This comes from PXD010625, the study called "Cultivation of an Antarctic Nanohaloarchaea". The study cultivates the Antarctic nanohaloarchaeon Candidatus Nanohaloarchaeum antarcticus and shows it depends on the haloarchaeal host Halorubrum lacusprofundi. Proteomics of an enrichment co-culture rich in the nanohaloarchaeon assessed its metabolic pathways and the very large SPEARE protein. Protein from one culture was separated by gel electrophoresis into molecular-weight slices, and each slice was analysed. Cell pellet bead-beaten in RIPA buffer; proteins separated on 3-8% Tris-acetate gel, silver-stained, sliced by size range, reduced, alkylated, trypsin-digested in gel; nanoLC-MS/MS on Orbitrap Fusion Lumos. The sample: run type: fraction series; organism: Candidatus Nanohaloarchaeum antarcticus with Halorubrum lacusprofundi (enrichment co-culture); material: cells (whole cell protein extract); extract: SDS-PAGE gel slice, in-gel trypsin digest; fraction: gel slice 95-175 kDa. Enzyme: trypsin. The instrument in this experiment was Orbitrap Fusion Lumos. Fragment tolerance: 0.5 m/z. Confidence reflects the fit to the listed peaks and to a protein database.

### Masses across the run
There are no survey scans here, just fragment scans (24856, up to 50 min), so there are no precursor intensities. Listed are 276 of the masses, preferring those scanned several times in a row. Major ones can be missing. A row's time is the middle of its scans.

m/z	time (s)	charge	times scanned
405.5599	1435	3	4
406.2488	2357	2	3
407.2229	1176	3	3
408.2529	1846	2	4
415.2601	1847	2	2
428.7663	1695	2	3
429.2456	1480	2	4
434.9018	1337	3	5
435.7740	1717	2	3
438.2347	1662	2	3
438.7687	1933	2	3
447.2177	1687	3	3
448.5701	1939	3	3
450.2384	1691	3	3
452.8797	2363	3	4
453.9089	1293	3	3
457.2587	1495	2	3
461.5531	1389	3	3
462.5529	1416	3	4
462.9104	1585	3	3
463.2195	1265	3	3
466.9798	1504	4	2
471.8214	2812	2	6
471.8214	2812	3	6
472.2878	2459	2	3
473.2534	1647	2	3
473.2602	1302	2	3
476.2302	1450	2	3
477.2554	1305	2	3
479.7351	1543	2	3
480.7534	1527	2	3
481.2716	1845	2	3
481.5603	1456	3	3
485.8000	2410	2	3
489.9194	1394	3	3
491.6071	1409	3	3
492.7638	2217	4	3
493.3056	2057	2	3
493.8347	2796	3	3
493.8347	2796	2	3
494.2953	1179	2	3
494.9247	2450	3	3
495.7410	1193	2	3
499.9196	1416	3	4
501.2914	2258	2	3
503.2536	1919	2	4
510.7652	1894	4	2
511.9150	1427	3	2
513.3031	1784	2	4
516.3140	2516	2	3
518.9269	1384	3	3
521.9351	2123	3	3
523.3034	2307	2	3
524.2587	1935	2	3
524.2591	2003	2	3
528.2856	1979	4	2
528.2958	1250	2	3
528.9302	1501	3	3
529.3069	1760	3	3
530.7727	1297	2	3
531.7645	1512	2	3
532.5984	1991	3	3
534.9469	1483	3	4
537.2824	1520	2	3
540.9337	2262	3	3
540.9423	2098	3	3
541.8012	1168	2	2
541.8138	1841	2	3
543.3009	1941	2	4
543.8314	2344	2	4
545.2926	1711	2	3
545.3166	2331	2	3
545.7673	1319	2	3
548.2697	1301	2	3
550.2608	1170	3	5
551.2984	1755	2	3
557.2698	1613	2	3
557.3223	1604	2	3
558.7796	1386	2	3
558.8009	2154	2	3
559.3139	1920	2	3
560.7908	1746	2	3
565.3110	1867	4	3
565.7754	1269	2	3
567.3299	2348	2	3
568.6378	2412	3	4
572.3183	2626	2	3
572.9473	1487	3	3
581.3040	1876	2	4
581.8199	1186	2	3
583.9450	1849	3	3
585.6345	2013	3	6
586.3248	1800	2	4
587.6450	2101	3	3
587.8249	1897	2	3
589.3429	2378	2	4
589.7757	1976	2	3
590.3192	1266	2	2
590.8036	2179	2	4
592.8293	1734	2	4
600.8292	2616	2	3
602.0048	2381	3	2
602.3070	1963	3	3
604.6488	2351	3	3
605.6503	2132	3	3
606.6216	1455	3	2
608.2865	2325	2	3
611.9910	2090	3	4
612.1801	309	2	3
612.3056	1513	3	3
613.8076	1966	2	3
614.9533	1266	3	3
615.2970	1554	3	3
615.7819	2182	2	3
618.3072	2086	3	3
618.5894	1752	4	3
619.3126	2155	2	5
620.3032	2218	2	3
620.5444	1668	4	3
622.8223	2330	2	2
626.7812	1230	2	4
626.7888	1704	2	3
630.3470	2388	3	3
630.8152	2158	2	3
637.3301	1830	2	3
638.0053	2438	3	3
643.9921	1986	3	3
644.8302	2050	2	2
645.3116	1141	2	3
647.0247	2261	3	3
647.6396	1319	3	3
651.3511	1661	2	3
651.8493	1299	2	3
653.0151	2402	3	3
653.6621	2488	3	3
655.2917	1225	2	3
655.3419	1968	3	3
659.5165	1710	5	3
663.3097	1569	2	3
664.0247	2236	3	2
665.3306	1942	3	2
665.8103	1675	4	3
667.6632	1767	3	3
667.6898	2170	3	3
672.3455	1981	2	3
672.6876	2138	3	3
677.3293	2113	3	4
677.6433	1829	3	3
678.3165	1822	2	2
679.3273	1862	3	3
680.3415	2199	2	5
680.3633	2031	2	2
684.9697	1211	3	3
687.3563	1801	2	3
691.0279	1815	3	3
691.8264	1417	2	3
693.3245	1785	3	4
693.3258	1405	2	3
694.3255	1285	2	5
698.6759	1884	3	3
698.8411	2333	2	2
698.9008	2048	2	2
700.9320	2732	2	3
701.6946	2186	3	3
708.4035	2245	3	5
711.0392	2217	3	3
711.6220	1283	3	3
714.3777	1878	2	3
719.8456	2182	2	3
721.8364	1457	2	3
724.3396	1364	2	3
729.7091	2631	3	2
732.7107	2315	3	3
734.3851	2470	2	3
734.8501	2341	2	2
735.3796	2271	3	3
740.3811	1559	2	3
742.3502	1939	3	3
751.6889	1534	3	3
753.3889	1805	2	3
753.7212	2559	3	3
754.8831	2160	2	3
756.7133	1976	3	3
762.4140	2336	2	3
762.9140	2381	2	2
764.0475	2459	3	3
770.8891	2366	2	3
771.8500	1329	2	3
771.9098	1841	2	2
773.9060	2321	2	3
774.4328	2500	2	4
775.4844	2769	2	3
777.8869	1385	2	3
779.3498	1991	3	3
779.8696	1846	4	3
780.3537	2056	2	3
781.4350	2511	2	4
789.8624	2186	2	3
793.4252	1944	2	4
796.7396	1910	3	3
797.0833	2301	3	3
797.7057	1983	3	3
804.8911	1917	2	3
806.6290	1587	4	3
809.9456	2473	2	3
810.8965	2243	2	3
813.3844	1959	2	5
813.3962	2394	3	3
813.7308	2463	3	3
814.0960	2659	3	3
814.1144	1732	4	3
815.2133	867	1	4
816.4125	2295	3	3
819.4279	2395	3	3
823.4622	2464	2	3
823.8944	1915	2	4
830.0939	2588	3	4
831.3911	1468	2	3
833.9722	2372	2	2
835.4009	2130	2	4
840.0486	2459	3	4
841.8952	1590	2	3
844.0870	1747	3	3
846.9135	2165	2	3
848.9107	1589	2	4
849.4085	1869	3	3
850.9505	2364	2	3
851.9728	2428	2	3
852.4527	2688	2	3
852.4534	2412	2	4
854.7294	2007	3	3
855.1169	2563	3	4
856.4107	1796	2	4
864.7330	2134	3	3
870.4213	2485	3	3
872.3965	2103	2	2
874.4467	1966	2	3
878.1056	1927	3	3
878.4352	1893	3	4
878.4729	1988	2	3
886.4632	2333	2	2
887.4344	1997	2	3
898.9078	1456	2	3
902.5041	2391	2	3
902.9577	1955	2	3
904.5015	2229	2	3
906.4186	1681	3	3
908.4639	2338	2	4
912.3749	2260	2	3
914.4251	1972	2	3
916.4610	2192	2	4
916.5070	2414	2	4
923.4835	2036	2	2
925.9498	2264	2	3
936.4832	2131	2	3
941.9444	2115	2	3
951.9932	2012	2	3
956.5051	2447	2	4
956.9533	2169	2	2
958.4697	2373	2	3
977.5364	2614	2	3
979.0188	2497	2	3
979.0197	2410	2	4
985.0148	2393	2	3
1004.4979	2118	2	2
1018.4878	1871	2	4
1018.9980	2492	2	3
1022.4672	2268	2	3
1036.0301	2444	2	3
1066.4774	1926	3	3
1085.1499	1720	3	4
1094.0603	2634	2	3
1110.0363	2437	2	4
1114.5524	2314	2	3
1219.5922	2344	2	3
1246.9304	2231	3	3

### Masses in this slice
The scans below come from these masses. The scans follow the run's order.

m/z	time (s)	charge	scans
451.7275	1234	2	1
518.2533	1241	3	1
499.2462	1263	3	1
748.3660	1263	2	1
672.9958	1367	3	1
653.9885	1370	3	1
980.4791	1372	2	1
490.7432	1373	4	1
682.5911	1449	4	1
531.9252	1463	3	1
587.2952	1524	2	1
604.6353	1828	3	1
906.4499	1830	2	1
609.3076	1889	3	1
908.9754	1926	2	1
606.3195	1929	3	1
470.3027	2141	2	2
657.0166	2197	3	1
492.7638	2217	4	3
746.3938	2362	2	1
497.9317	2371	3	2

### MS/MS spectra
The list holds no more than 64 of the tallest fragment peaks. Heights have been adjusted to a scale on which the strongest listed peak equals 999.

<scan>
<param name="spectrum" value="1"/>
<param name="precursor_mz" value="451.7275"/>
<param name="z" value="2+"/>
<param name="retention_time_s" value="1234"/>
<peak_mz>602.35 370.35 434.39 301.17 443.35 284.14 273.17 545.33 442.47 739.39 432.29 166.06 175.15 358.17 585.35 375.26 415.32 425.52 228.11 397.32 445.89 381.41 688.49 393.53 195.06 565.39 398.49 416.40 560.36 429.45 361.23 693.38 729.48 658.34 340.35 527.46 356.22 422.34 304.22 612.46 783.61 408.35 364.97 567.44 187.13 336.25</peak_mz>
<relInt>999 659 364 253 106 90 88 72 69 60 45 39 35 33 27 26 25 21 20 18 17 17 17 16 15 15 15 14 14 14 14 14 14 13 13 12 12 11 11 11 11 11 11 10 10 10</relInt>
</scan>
What it could be:
1) YHGLQER [0.90]
Ions assigned: 175.15 [y1]; 273.17 [a2]; 284.14 [b2-NH3]; 301.17 [b2]; 358.17 [b3]; 370.35 [y6²⁺]; 415.32 [y3-NH3]; 432.29 [y3]; 545.33 [y4]; 585.35 [y5-NH3]; 602.35 [y5]; 739.39 [y6]

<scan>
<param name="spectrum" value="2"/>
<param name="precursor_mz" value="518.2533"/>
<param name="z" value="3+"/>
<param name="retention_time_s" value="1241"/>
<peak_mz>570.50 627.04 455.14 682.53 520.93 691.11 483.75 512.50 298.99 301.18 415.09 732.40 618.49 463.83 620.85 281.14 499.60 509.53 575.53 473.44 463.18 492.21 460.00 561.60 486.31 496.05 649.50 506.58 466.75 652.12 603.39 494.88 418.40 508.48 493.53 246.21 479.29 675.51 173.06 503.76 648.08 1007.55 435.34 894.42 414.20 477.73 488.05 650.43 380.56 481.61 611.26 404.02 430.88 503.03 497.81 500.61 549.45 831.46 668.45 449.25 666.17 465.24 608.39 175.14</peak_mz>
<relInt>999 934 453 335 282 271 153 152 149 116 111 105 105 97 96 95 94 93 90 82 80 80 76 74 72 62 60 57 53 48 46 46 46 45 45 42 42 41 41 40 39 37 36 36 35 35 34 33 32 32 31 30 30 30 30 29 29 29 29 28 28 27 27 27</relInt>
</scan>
What it could be:
1) GDQIVDAH(cam)REEAR [0.40]
2) GDQIVDAHREE(cam)AR [0.20]
3) GDQIVDAHRE(cam)EAR [0.15]
Ions assigned, taking the likeliest candidate: 173.06 [b2]; 175.14 [y1]; 246.21 [y2]; 301.18 [b3]; 414.20 [b4]; 463.18 [y7²⁺]; 486.31 [y4-H2O]; 499.60 [y12³⁺]; 520.93 [y8²⁺]; 570.50 [y9²⁺]; 627.04 [y10²⁺]; 691.11 [y11²⁺]

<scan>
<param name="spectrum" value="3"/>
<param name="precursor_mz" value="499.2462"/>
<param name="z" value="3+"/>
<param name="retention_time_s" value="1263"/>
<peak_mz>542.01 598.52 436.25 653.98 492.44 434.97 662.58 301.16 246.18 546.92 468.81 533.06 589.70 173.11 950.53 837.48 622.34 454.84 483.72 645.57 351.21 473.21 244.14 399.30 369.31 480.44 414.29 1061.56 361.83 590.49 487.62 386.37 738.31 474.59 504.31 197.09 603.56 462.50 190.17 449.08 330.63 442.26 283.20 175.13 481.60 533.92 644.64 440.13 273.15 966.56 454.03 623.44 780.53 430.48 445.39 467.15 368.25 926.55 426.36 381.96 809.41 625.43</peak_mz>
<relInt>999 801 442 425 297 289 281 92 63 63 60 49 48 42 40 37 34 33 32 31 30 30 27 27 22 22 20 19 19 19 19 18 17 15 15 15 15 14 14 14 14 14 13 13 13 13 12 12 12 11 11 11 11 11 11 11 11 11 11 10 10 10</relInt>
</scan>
What it could be:
1) GDQIVDAHREEAR [0.99]
Ions assigned: 173.11 [b2]; 246.18 [y2]; 301.16 [b3]; 434.97 [y7²⁺]; 480.44 [y12³⁺]; 492.44 [y8²⁺]; 542.01 [y9²⁺]; 598.52 [y10²⁺]; 662.58 [y11²⁺]

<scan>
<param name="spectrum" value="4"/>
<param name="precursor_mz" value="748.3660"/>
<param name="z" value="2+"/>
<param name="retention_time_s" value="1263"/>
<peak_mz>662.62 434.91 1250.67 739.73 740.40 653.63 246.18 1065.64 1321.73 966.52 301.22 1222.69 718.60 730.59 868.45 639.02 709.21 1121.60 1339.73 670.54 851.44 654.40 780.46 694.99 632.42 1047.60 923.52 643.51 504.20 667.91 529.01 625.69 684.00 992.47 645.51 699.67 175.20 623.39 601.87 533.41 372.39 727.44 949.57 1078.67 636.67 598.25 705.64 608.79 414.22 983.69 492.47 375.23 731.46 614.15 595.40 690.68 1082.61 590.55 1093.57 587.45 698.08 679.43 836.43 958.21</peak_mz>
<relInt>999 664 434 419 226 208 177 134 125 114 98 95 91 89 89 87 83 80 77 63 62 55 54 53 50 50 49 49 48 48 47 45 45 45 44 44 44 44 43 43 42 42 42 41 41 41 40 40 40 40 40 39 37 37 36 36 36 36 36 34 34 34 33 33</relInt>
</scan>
Same neutral mass as scan 3, at another charge and at about the same time. The peaks in common include scan 3's b3, y2, y7²⁺, y8²⁺ and y11²⁺.
What it could be:
1) GDQIVDAHREEAR [0.99]
Ions assigned: 175.20 [y1]; 246.18 [y2]; 301.22 [b3]; 375.23 [y3]; 414.22 [b4]; 434.91 [y7²⁺]; 492.47 [y8²⁺]; 504.20 [y4]; 653.63 [y11-H2O²⁺]; 662.62 [y11²⁺]; 739.73 [precursor-H2O²⁺]; 780.46 [y6-NH3]; 836.43 [b8]; 851.44 [y7-NH3]; 868.45 [y7]; 966.52 [y8-NH3]; 992.47 [b9]; 1065.64 [y9-NH3]; 1082.61 [y9]; 1093.57 [a10]; 1121.60 [b10]; 1222.69 [a11]; 1250.67 [b11]; 1321.73 [b12]

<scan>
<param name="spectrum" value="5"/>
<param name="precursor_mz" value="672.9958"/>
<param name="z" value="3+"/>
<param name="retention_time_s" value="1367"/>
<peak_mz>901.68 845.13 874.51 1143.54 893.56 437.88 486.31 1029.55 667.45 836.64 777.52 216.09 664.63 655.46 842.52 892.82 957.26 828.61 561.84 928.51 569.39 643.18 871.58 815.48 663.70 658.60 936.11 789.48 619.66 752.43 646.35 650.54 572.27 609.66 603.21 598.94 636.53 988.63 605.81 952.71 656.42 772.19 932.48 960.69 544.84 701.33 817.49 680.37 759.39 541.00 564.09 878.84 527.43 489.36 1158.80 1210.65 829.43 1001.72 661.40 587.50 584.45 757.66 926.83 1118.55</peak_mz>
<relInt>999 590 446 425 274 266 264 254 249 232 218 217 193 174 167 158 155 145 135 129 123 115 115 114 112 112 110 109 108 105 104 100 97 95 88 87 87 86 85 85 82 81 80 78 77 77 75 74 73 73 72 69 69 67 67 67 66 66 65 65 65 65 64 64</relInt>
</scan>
What it could be:
1) SQLGDRDGAENPPH(cam)PIEK [0.75]
Ions assigned: 216.09 [b2]; 437.88 [y7²⁺]; 486.31 [y4]; 544.84 [y14³⁺]; 572.27 [b11²⁺]; 680.37 [y5]; 777.52 [y6]; 829.43 [b8]; 845.13 [y15²⁺]; 871.58 [b16²⁺]; 874.51 [y7]; 901.68 [y16²⁺]; 936.11 [b17²⁺]; 988.63 [y8]; 1029.55 [b10]; 1143.54 [b11]

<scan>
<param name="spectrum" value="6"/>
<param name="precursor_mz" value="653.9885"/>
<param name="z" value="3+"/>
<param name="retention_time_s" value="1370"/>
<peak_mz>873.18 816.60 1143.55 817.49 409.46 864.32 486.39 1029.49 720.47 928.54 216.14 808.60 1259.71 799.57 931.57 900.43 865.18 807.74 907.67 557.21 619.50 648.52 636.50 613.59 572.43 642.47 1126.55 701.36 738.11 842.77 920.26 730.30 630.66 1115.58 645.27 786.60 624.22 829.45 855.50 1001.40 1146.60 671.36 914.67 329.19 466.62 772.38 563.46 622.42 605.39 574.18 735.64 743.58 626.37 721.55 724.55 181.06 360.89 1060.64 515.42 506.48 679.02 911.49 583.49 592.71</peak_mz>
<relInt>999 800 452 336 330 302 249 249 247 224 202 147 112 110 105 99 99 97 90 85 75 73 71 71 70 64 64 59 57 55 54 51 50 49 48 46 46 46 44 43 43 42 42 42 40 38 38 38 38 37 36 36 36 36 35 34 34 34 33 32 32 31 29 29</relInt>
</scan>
What it could be:
1) SQLGDRDGAENPPHPIEK [0.99]
Ions assigned: 216.14 [b2]; 329.19 [b3]; 360.89 [y6²⁺]; 409.46 [y7²⁺]; 486.39 [y4]; 515.42 [b10²⁺]; 572.43 [b11²⁺]; 605.39 [y5-H2O]; 720.47 [y6]; 721.55 [y6 iso1]; 738.11 [b14²⁺]; 772.38 [b7]; 786.60 [b15²⁺]; 799.57 [y7-H2O]; 807.74 [y15-H2O²⁺ or y15-NH3²⁺]; 816.60 [y15²⁺]; 817.49 [y7]; 829.45 [b8]; 873.18 [y16²⁺]; 900.43 [b9]; 907.67 [b17²⁺]; 931.57 [y8]; 1029.49 [b10]; 1060.64 [y9]; 1126.55 [b11-NH3]; 1143.55 [b11]

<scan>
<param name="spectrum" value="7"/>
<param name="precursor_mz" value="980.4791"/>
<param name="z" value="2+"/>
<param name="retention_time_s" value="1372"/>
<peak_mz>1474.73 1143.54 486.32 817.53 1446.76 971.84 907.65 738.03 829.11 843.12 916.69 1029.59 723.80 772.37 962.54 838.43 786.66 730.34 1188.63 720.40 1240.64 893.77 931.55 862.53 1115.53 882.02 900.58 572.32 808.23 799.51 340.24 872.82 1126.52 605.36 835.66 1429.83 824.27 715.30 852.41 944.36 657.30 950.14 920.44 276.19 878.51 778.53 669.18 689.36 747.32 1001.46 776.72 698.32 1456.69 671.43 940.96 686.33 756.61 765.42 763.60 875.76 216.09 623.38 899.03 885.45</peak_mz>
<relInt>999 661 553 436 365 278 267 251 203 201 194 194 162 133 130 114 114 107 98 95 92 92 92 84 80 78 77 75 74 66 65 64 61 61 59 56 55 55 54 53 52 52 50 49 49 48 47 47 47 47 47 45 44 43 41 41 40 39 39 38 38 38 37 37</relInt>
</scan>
The same neutral mass as scan 6, in a different charge state and at about the same time. Shared peaks include scan 6's b11²⁺, b14²⁺, b15²⁺, b17²⁺, y4, y6, y7 and y8.
What it could be:
1) SQLGDRDGAENPPHPIEK [0.99]
Ions assigned: 216.09 [b2]; 276.19 [y2]; 486.32 [y4]; 572.32 [b11²⁺]; 605.36 [y5-H2O]; 623.38 [y5]; 657.30 [b6]; 720.40 [y6]; 730.34 [y13²⁺]; 738.03 [b14²⁺]; 772.37 [b7]; 786.66 [b15²⁺]; 799.51 [y7-H2O]; 817.53 [y7]; 843.12 [b16²⁺]; 900.58 [b9]; 907.65 [b17²⁺]; 931.55 [y8]; 971.84 [precursor-H2O²⁺]; 1001.46 [a10]; 1029.59 [b10]; 1115.53 [a11]; 1126.52 [b11-NH3]; 1143.54 [b11]; 1188.63 [y11]; 1240.64 [b12]; 1456.69 [b14-H2O]; 1474.73 [b14]

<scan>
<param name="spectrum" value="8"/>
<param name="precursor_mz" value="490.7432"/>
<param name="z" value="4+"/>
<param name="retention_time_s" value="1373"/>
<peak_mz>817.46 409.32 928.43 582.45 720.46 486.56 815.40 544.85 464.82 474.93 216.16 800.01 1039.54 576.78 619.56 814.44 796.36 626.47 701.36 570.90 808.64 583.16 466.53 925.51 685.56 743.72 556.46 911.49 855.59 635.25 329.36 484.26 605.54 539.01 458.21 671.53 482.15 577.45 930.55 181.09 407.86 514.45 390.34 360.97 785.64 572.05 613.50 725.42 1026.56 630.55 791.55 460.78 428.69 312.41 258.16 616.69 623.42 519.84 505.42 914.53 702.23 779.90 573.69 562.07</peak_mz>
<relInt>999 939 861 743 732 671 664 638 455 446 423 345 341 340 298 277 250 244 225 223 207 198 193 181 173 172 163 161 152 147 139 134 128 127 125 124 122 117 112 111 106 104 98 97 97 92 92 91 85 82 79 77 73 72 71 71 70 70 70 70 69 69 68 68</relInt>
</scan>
The same neutral mass as scan 6, at another charge and at about the same time. The peaks in common include scan 6's b2, y6, y6²⁺, y7 and y7²⁺.
What it could be:
1) SQLGDRDGAENPPHPIEK [0.99]
Ions assigned: 216.16 [b2]; 258.16 [y2-H2O]; 329.36 [b3 or b6²⁺]; 360.97 [y6²⁺]; 409.32 [y7²⁺]; 466.53 [y8²⁺]; 484.26 [b5-NH3]; 544.85 [y15³⁺]; 582.45 [y16³⁺]; 605.54 [b17³⁺ or y5-H2O]; 623.42 [y5]; 720.46 [y6]; 817.46 [y7]; 914.53 [y8-NH3]

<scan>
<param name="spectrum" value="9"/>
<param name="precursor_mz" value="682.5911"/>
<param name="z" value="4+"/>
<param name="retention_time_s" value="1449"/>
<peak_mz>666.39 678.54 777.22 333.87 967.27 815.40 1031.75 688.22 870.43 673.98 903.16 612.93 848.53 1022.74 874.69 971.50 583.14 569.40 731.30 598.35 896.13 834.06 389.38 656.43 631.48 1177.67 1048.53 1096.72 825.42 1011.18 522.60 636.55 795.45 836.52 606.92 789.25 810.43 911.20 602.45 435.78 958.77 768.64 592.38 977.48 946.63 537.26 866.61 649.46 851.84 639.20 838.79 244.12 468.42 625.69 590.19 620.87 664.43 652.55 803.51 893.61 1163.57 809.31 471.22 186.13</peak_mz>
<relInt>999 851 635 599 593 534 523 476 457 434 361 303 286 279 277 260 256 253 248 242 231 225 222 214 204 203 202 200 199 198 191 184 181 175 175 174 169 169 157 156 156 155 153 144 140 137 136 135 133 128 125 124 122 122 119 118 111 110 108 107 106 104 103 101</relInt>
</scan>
What it could be:
1) NAVDHGIETPEEREVAGKEPTGHVR [0.99]
Ions assigned: 186.13 [b2]; 333.87 [y6²⁺]; 468.42 [y4]; 522.60 [y14³⁺]; 537.26 [b5]; 569.40 [y5]; 602.45 [b17³⁺]; 631.48 [y17³⁺ or y12-H2O²⁺]; 666.39 [y6]; 688.22 [b19³⁺]; 731.30 [y20³⁺]; 789.25 [b14²⁺]; 795.45 [y7]; 815.40 [y22³⁺]; 836.52 [b8]; 874.69 [b16²⁺]; 896.13 [y16²⁺]; 903.16 [b17²⁺]; 946.63 [y17²⁺]; 967.27 [b18²⁺]; 1011.18 [y18²⁺]; 1031.75 [b19²⁺]; 1163.57 [b11]

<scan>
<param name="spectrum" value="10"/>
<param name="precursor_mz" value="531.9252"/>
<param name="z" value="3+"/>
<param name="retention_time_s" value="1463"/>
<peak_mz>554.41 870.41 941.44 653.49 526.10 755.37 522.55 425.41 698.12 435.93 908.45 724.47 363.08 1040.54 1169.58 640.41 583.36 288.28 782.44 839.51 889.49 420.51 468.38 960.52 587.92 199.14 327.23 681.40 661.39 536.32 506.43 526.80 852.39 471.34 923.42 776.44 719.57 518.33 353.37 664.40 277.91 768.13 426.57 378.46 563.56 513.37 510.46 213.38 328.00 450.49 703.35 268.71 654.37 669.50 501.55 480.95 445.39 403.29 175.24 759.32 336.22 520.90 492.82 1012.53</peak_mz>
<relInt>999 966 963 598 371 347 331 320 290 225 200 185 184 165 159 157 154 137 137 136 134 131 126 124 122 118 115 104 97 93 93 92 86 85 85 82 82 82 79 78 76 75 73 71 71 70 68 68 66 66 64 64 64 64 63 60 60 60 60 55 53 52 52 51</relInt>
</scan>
What it could be:
1) RPVDDGDDAVEHLR [0.99]
Ions assigned: 175.24 [y1]; 213.38 [y3²⁺]; 277.91 [y4²⁺]; 288.28 [y2]; 327.23 [y5²⁺]; 336.22 [b3-NH3]; 353.37 [b3]; 378.46 [b7²⁺]; 420.51 [y7²⁺]; 425.41 [y3]; 426.57 [y3 iso1]; 435.93 [b8²⁺]; 468.38 [b4]; 471.34 [b9²⁺]; 506.43 [y9²⁺]; 520.90 [b10²⁺]; 526.10 [precursor-H2O³⁺]; 536.32 [y4-H2O]; 554.41 [y4]; 583.36 [b5]; 640.41 [b6]; 653.49 [y5]; 654.37 [y5 iso1]; 719.57 [y13²⁺]; 724.47 [y6]; 755.37 [b7]; 839.51 [y7]; 852.39 [b8-H2O]; 870.41 [b8]; 923.42 [b9-H2O]; 941.44 [b9]; 1040.54 [b10]; 1169.58 [b11]

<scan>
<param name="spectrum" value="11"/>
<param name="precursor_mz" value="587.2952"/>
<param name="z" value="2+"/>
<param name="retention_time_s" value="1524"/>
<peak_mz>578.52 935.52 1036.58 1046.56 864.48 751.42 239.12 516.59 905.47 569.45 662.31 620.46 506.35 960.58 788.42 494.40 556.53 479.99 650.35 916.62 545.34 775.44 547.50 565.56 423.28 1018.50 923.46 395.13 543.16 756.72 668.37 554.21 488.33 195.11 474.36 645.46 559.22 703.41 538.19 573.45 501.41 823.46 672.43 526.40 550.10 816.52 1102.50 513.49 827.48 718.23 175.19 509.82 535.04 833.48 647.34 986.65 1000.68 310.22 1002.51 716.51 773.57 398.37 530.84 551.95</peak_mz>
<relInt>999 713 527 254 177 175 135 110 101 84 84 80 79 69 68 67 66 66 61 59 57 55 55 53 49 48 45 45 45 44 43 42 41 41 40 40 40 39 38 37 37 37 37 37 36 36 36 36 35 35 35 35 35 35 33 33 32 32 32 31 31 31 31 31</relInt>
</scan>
What it could be:
1) HTAIMNPYAR [0.99]
Ions assigned: 175.19 [y1]; 239.12 [b2]; 310.22 [b3]; 423.28 [b4]; 488.33 [y4-H2O]; 506.35 [y4]; 578.52 [precursor-H2O²⁺]; 620.46 [y5]; 650.35 [b6-H2O]; 668.37 [b6]; 751.42 [y6]; 864.48 [y7]; 935.52 [y8]; 1018.50 [y9-H2O]; 1036.58 [y9]

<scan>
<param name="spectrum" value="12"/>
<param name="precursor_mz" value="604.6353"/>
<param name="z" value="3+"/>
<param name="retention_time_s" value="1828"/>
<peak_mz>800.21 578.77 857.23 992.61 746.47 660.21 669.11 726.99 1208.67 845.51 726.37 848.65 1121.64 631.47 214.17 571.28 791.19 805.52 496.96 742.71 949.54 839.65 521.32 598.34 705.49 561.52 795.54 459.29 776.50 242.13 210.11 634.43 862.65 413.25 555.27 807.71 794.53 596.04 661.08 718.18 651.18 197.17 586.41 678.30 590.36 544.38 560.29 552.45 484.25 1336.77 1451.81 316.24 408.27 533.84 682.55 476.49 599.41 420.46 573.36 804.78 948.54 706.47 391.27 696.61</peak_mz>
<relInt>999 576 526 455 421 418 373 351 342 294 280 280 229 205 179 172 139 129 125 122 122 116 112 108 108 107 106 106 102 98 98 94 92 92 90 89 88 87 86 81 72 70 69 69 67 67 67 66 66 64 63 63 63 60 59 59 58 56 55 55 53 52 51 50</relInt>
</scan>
What it could be:
1) VNFDQSEFVDSQKLR [0.99]
Ions assigned: 197.17 [b2-NH3]; 214.17 [b2]; 316.24 [y5²⁺]; 459.29 [b4-NH3]; 484.25 [b8²⁺]; 496.96 [y8²⁺]; 544.38 [y4]; 552.45 [y9-H2O²⁺]; 561.52 [y9²⁺]; 586.41 [b5-H2O]; 596.04 [y10-H2O²⁺]; 631.47 [y5]; 669.11 [y11²⁺]; 726.37 [y12²⁺]; 746.47 [y6]; 800.21 [y13²⁺]; 845.51 [y7]; 857.23 [y14²⁺]; 949.54 [b8-H2O]; 992.61 [y8]; 1121.64 [y9]; 1208.67 [y10]; 1336.77 [y11]; 1451.81 [y12]

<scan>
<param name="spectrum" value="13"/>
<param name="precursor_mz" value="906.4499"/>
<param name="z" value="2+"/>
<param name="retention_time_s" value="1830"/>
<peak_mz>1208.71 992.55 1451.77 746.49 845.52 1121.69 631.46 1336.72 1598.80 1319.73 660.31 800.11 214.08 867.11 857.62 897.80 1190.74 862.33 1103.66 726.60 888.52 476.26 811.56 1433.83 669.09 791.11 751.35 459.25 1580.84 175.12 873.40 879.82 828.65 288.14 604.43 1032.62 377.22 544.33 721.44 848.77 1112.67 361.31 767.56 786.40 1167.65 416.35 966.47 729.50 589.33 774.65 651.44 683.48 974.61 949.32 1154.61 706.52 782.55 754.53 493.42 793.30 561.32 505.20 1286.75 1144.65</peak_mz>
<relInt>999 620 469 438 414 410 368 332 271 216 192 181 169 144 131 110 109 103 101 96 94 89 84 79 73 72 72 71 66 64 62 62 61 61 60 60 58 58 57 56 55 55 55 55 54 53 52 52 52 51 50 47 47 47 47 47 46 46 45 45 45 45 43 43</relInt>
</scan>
The same neutral mass as scan 12, at another charge and at about the same time. The peaks in common include that scan's y9, y9²⁺, y10, y11, y11²⁺, y12, y12²⁺ and y13²⁺.
What it could be:
1) VNFDQSEFVDSQKLR [0.99]
Ions assigned: 175.12 [y1]; 214.08 [b2]; 288.14 [y2]; 361.31 [b3]; 416.35 [y3]; 459.25 [b4-NH3]; 476.26 [b4]; 544.33 [y4]; 561.32 [y9²⁺]; 604.43 [b5]; 631.46 [y5]; 669.09 [y11²⁺]; 726.60 [y12²⁺]; 729.50 [y6-NH3]; 746.49 [y6]; 800.11 [y13²⁺]; 845.52 [y7]; 897.80 [precursor-H2O²⁺]; 974.61 [y8-H2O]; 992.55 [y8]; 1103.66 [y9-H2O]; 1121.69 [y9]; 1190.74 [y10-H2O]; 1208.71 [y10]; 1319.73 [y11-NH3]; 1336.72 [y11]; 1433.83 [y12-H2O]; 1451.77 [y12]; 1580.84 [y13-H2O]; 1598.80 [y13]

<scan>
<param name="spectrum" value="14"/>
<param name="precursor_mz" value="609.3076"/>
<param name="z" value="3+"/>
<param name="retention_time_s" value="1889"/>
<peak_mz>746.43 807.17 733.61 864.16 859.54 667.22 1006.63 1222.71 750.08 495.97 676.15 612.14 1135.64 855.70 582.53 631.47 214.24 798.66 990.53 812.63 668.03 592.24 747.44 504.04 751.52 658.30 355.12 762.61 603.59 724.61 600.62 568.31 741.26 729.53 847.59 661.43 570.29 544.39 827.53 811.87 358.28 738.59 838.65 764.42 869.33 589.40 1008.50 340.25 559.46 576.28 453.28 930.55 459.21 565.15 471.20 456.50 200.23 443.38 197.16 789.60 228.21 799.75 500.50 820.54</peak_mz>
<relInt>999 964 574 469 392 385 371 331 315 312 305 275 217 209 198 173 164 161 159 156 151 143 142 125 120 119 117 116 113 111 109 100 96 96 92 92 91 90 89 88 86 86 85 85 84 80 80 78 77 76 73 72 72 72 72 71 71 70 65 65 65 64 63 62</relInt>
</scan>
What it could be: no confident match

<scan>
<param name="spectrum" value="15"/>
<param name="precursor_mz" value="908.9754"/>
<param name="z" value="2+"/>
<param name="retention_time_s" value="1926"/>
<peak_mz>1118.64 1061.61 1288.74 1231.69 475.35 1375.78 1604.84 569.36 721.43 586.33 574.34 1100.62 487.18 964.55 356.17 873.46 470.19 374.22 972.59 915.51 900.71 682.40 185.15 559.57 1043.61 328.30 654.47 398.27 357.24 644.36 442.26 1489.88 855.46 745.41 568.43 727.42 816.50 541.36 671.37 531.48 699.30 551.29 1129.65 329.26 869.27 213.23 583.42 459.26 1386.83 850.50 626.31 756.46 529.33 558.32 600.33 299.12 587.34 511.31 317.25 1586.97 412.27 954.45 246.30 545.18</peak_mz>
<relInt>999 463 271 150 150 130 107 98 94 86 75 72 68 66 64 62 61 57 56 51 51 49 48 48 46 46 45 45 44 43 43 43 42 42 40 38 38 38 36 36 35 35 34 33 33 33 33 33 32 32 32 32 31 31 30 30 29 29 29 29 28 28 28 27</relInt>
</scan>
What it could be:
1) IVDNSGIGPGGEFVTQVK [0.99]
Ions assigned: 185.15 [a2]; 213.23 [b2]; 246.30 [y2]; 328.30 [b3]; 374.22 [y3]; 442.26 [b4]; 475.35 [y4]; 511.31 [b5-H2O]; 529.33 [b5]; 531.48 [y10²⁺]; 558.32 [a6]; 568.43 [b6-H2O]; 569.36 [b6-NH3]; 574.34 [y5]; 586.33 [b6]; 587.34 [b6 iso1]; 671.37 [a7]; 682.40 [b7-NH3]; 699.30 [b7]; 721.43 [y6]; 745.41 [y15²⁺]; 756.46 [b8]; 850.50 [y7]; 964.55 [y9]; 1043.61 [y10-H2O]; 1061.61 [y10]; 1100.62 [y11-H2O]; 1118.64 [y11]; 1231.69 [y12]; 1288.74 [y13]; 1375.78 [y14]; 1489.88 [y15]; 1604.84 [y16]

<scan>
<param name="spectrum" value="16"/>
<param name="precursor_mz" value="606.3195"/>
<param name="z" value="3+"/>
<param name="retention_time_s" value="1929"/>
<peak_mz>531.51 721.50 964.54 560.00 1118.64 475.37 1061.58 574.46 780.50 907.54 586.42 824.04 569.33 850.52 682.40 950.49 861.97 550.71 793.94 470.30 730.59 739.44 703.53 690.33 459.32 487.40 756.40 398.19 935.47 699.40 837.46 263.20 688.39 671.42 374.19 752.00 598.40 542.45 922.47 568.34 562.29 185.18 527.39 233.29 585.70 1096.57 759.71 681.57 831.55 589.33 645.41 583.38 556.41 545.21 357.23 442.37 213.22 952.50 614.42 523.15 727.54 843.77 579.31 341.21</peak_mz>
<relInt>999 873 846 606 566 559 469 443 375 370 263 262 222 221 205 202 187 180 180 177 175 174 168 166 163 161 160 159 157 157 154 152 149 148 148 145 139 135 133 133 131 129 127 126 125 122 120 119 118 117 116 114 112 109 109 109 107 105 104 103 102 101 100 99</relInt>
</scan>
The same neutral mass as scan 15, at another charge and at about the same time. The peaks in common include scan 15's y4, y5, y6, y7, y9, y10, y10²⁺ and y11.
What it could be:
1) IVDNSGIGPGGEFVTQVK [0.99]
Ions assigned: 185.18 [a2]; 213.22 [b2]; 357.23 [y3-NH3]; 374.19 [y3]; 442.37 [b4]; 475.37 [y4]; 531.51 [y10²⁺]; 556.41 [y5-H2O]; 560.00 [y11²⁺]; 568.34 [b6-H2O]; 569.33 [b6-NH3]; 574.46 [y5]; 586.42 [b6]; 671.42 [a7]; 682.40 [b7-NH3]; 688.39 [y14²⁺]; 699.40 [b7]; 721.50 [y6]; 739.44 [b8-NH3]; 756.40 [b8]; 850.52 [y7]; 907.54 [y8]; 964.54 [y9]; 1061.58 [y10]; 1096.57 [b12]; 1118.64 [y11]

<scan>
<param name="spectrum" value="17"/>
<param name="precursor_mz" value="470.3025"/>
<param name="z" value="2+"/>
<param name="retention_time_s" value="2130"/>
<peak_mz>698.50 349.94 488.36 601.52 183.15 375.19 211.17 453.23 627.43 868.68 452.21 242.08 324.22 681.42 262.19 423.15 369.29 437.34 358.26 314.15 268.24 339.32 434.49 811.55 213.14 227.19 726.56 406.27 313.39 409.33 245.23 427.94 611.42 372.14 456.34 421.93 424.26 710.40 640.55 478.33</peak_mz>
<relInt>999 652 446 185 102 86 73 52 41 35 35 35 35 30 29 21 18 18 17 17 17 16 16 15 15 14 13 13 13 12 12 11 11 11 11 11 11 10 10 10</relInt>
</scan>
What it could be:
1) AGLPILLSR [0.99]
Ions assigned: 242.08 [b3]; 262.19 [y2]; 349.94 [y6²⁺]; 375.19 [y3]; 452.21 [b5]; 488.36 [y4]; 601.52 [y5]; 681.42 [y6-NH3]; 698.50 [y6]; 868.68 [y8]

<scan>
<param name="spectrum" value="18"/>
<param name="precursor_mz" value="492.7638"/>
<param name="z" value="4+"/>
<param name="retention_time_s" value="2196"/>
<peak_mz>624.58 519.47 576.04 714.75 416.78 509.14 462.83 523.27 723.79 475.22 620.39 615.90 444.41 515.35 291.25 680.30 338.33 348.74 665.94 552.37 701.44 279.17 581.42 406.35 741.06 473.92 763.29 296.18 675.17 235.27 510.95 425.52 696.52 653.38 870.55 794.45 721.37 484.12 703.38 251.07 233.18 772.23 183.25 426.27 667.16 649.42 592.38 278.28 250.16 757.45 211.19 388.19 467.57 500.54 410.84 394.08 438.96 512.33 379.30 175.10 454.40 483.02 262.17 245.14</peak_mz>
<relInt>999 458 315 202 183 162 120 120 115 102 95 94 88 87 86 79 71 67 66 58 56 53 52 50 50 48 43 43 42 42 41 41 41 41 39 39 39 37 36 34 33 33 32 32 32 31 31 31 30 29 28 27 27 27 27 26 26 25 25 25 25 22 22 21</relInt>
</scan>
What it could be:
1) YDFPPTPLLLDDLHRR [0.99]
Ions assigned: 175.10 [y1]; 279.17 [b2]; 291.25 [y4²⁺]; 416.78 [y10³⁺]; 426.27 [b3]; 444.41 [y11-H2O³⁺]; 462.83 [y7²⁺]; 509.14 [y13-H2O³⁺]; 515.35 [y13³⁺]; 519.47 [y8²⁺]; 523.27 [b4]; 576.04 [y9²⁺]; 581.42 [y4]; 620.39 [b5]; 624.58 [y10²⁺]; 696.52 [y5]; 703.38 [b6-H2O]; 714.75 [y12-H2O²⁺]; 721.37 [b6]; 723.79 [y12²⁺]

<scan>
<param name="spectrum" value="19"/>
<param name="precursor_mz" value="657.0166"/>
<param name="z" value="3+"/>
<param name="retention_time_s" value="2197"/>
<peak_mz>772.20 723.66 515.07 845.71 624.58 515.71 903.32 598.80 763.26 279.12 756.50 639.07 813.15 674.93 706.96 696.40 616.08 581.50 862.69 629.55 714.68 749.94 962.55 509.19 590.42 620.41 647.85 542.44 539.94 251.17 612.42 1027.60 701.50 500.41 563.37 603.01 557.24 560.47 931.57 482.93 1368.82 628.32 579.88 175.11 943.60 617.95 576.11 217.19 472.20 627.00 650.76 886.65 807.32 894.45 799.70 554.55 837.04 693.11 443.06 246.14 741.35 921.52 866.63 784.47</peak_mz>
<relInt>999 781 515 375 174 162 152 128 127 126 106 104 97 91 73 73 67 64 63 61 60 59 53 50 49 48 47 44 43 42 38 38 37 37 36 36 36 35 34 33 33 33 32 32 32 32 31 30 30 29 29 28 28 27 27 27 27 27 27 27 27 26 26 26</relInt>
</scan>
What it could be:
1) YDFPPTPLLLDDLHRR at M+1 [0.99]
Ions assigned: 175.11 [y1]; 251.17 [a2]; 279.12 [b2]; 515.07 [y13³⁺]; 563.37 [y4-H2O]; 576.11 [y9²⁺]; 581.50 [y4]; 598.80 [b15³⁺]; 620.41 [b5]; 624.58 [y10²⁺]; 674.93 [y11²⁺]; 696.40 [y5]; 723.66 [y12²⁺]; 763.26 [y13-H2O²⁺]; 772.20 [y13²⁺]; 845.71 [y14²⁺]; 903.32 [y15²⁺]; 931.57 [b8]

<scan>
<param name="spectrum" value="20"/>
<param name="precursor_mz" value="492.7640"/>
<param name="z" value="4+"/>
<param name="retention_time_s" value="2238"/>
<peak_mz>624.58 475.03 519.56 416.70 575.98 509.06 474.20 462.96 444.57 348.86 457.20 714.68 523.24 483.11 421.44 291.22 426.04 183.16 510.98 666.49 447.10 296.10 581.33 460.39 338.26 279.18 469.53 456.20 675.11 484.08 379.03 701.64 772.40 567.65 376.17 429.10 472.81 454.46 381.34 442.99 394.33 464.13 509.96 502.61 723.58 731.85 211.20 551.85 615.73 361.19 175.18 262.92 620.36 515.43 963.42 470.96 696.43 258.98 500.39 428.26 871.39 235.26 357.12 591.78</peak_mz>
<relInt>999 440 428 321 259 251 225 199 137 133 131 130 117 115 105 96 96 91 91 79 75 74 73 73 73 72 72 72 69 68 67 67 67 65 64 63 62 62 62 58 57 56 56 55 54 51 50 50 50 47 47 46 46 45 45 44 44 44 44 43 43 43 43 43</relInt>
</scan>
Same precursor as scan 18. The peaks in common include that scan's y4²⁺, y5, y7²⁺, y8²⁺, y9²⁺, y10²⁺, y10³⁺ and y12²⁺.
What it could be:
1) YDFPPTPLLLDDLHRR [0.99]
Ions assigned: 175.18 [y1]; 279.18 [b2]; 291.22 [y4²⁺]; 348.86 [y5²⁺]; 416.70 [y10³⁺]; 426.04 [b3]; 444.57 [y11-H2O³⁺ or y11-NH3³⁺]; 457.20 [b8-H2O²⁺]; 462.96 [y7²⁺]; 519.56 [y8²⁺]; 523.24 [b4]; 575.98 [y9²⁺]; 581.33 [y4]; 620.36 [b5]; 624.58 [y10²⁺]; 675.11 [y11²⁺]; 696.43 [y5]; 723.58 [y12²⁺]

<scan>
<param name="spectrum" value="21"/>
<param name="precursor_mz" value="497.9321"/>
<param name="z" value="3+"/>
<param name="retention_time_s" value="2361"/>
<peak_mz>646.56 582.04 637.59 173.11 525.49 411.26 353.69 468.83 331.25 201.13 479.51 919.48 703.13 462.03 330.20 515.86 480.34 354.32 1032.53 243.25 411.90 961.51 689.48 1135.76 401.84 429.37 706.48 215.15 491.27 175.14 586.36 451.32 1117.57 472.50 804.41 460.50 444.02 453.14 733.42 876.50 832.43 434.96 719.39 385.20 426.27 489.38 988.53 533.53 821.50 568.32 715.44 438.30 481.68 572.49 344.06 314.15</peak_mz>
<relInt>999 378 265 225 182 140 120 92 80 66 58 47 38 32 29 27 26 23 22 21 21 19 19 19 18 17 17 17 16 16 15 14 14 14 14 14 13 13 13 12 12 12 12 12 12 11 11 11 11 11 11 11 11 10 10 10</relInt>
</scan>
What it could be:
1) SLELLDDFLDRR [0.99]
Ions assigned: 173.11 [a2]; 201.13 [b2]; 330.20 [b3]; 331.25 [y2]; 353.69 [y5²⁺]; 411.26 [y6²⁺]; 468.83 [y7²⁺]; 525.49 [y8²⁺]; 582.04 [y9²⁺]; 637.59 [y10-H2O²⁺]; 646.56 [y10²⁺]; 703.13 [y11²⁺]; 919.48 [y7-NH3]; 1032.53 [y8-NH3]

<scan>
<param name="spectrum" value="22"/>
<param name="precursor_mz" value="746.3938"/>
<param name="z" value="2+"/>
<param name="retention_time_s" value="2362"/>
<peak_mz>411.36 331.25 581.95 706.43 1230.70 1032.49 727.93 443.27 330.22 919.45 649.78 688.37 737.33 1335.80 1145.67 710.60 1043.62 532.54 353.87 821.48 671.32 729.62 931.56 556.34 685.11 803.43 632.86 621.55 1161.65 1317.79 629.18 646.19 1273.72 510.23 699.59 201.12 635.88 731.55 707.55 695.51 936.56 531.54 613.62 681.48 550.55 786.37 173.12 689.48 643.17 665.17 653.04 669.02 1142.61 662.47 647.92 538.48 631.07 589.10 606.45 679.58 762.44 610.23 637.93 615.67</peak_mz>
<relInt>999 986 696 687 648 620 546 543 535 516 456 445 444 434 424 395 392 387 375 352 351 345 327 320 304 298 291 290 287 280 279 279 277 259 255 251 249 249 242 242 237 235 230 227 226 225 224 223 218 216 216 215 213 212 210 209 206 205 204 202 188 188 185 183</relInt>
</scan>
The same neutral mass as scan 21, at another charge and at about the same time. Recurring here: scan 21's b2, b3, y2, y6²⁺ and y9²⁺.
What it could be:
1) SLELLDDFLDRR [0.99]
Ions assigned: 173.12 [a2]; 201.12 [b2]; 330.22 [b3]; 331.25 [y2]; 411.36 [y6²⁺]; 443.27 [b4]; 538.48 [b5-H2O]; 556.34 [b5]; 581.95 [y9²⁺]; 671.32 [b6]; 706.43 [y5]; 707.55 [y5 iso1]; 737.33 [precursor-H2O²⁺]; 786.37 [b7]; 803.43 [y6-H2O]; 821.48 [y6]; 936.56 [y7]; 1161.65 [b10]; 1273.72 [y10-H2O]; 1317.79 [b11]

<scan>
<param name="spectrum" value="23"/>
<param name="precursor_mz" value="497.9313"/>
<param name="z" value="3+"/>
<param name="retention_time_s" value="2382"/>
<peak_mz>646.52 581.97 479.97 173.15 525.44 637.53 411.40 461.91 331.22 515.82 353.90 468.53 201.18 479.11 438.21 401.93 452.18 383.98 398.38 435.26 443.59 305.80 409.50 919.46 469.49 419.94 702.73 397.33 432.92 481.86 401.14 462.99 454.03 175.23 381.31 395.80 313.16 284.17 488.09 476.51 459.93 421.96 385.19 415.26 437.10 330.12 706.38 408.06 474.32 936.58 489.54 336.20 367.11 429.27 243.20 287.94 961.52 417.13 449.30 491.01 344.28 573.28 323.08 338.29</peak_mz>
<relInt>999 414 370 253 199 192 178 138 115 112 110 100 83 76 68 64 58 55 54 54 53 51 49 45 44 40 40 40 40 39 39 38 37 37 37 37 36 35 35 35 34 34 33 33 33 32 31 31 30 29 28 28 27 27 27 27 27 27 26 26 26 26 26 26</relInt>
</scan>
Same neutral mass as scan 22, at another charge and at about the same time. The peaks in common include scan 22's b2, b3, y2, y5, y6²⁺, y7 and y9²⁺.
What it could be:
1) SLELLDDFLDRR [0.99]
Ions assigned: 173.15 [a2]; 175.23 [y1]; 201.18 [b2]; 330.12 [b3]; 331.22 [y2]; 353.90 [y5²⁺]; 411.40 [y6²⁺]; 468.53 [y7²⁺]; 525.44 [y8²⁺]; 581.97 [y9²⁺]; 637.53 [y10-H2O²⁺]; 646.52 [y10²⁺]; 706.38 [y5]; 936.58 [y7]

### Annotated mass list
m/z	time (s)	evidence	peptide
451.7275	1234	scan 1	YHGLQER
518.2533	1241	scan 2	GDQIVDAH(cam)REEAR (only a guess)
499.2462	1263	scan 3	GDQIVDAHREEAR
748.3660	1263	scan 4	GDQIVDAHREEAR
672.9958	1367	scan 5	SQLGDRDGAENPPH(cam)PIEK (uncertain)
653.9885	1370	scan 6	SQLGDRDGAENPPHPIEK
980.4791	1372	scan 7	SQLGDRDGAENPPHPIEK
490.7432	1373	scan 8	SQLGDRDGAENPPHPIEK
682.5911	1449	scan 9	NAVDHGIETPEEREVAGKEPTGHVR
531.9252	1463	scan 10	RPVDDGDDAVEHLR
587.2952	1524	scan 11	HTAIMNPYAR
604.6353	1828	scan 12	VNFDQSEFVDSQKLR
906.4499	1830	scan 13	VNFDQSEFVDSQKLR
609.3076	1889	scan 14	unassigned
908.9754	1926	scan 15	IVDNSGIGPGGEFVTQVK
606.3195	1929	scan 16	IVDNSGIGPGGEFVTQVK
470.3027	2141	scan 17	AGLPILLSR
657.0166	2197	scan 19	YDFPPTPLLLDDLHRR at M+1
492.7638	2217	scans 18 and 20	YDFPPTPLLLDDLHRR
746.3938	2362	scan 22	SLELLDDFLDRR
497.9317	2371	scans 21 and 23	SLELLDDFLDRR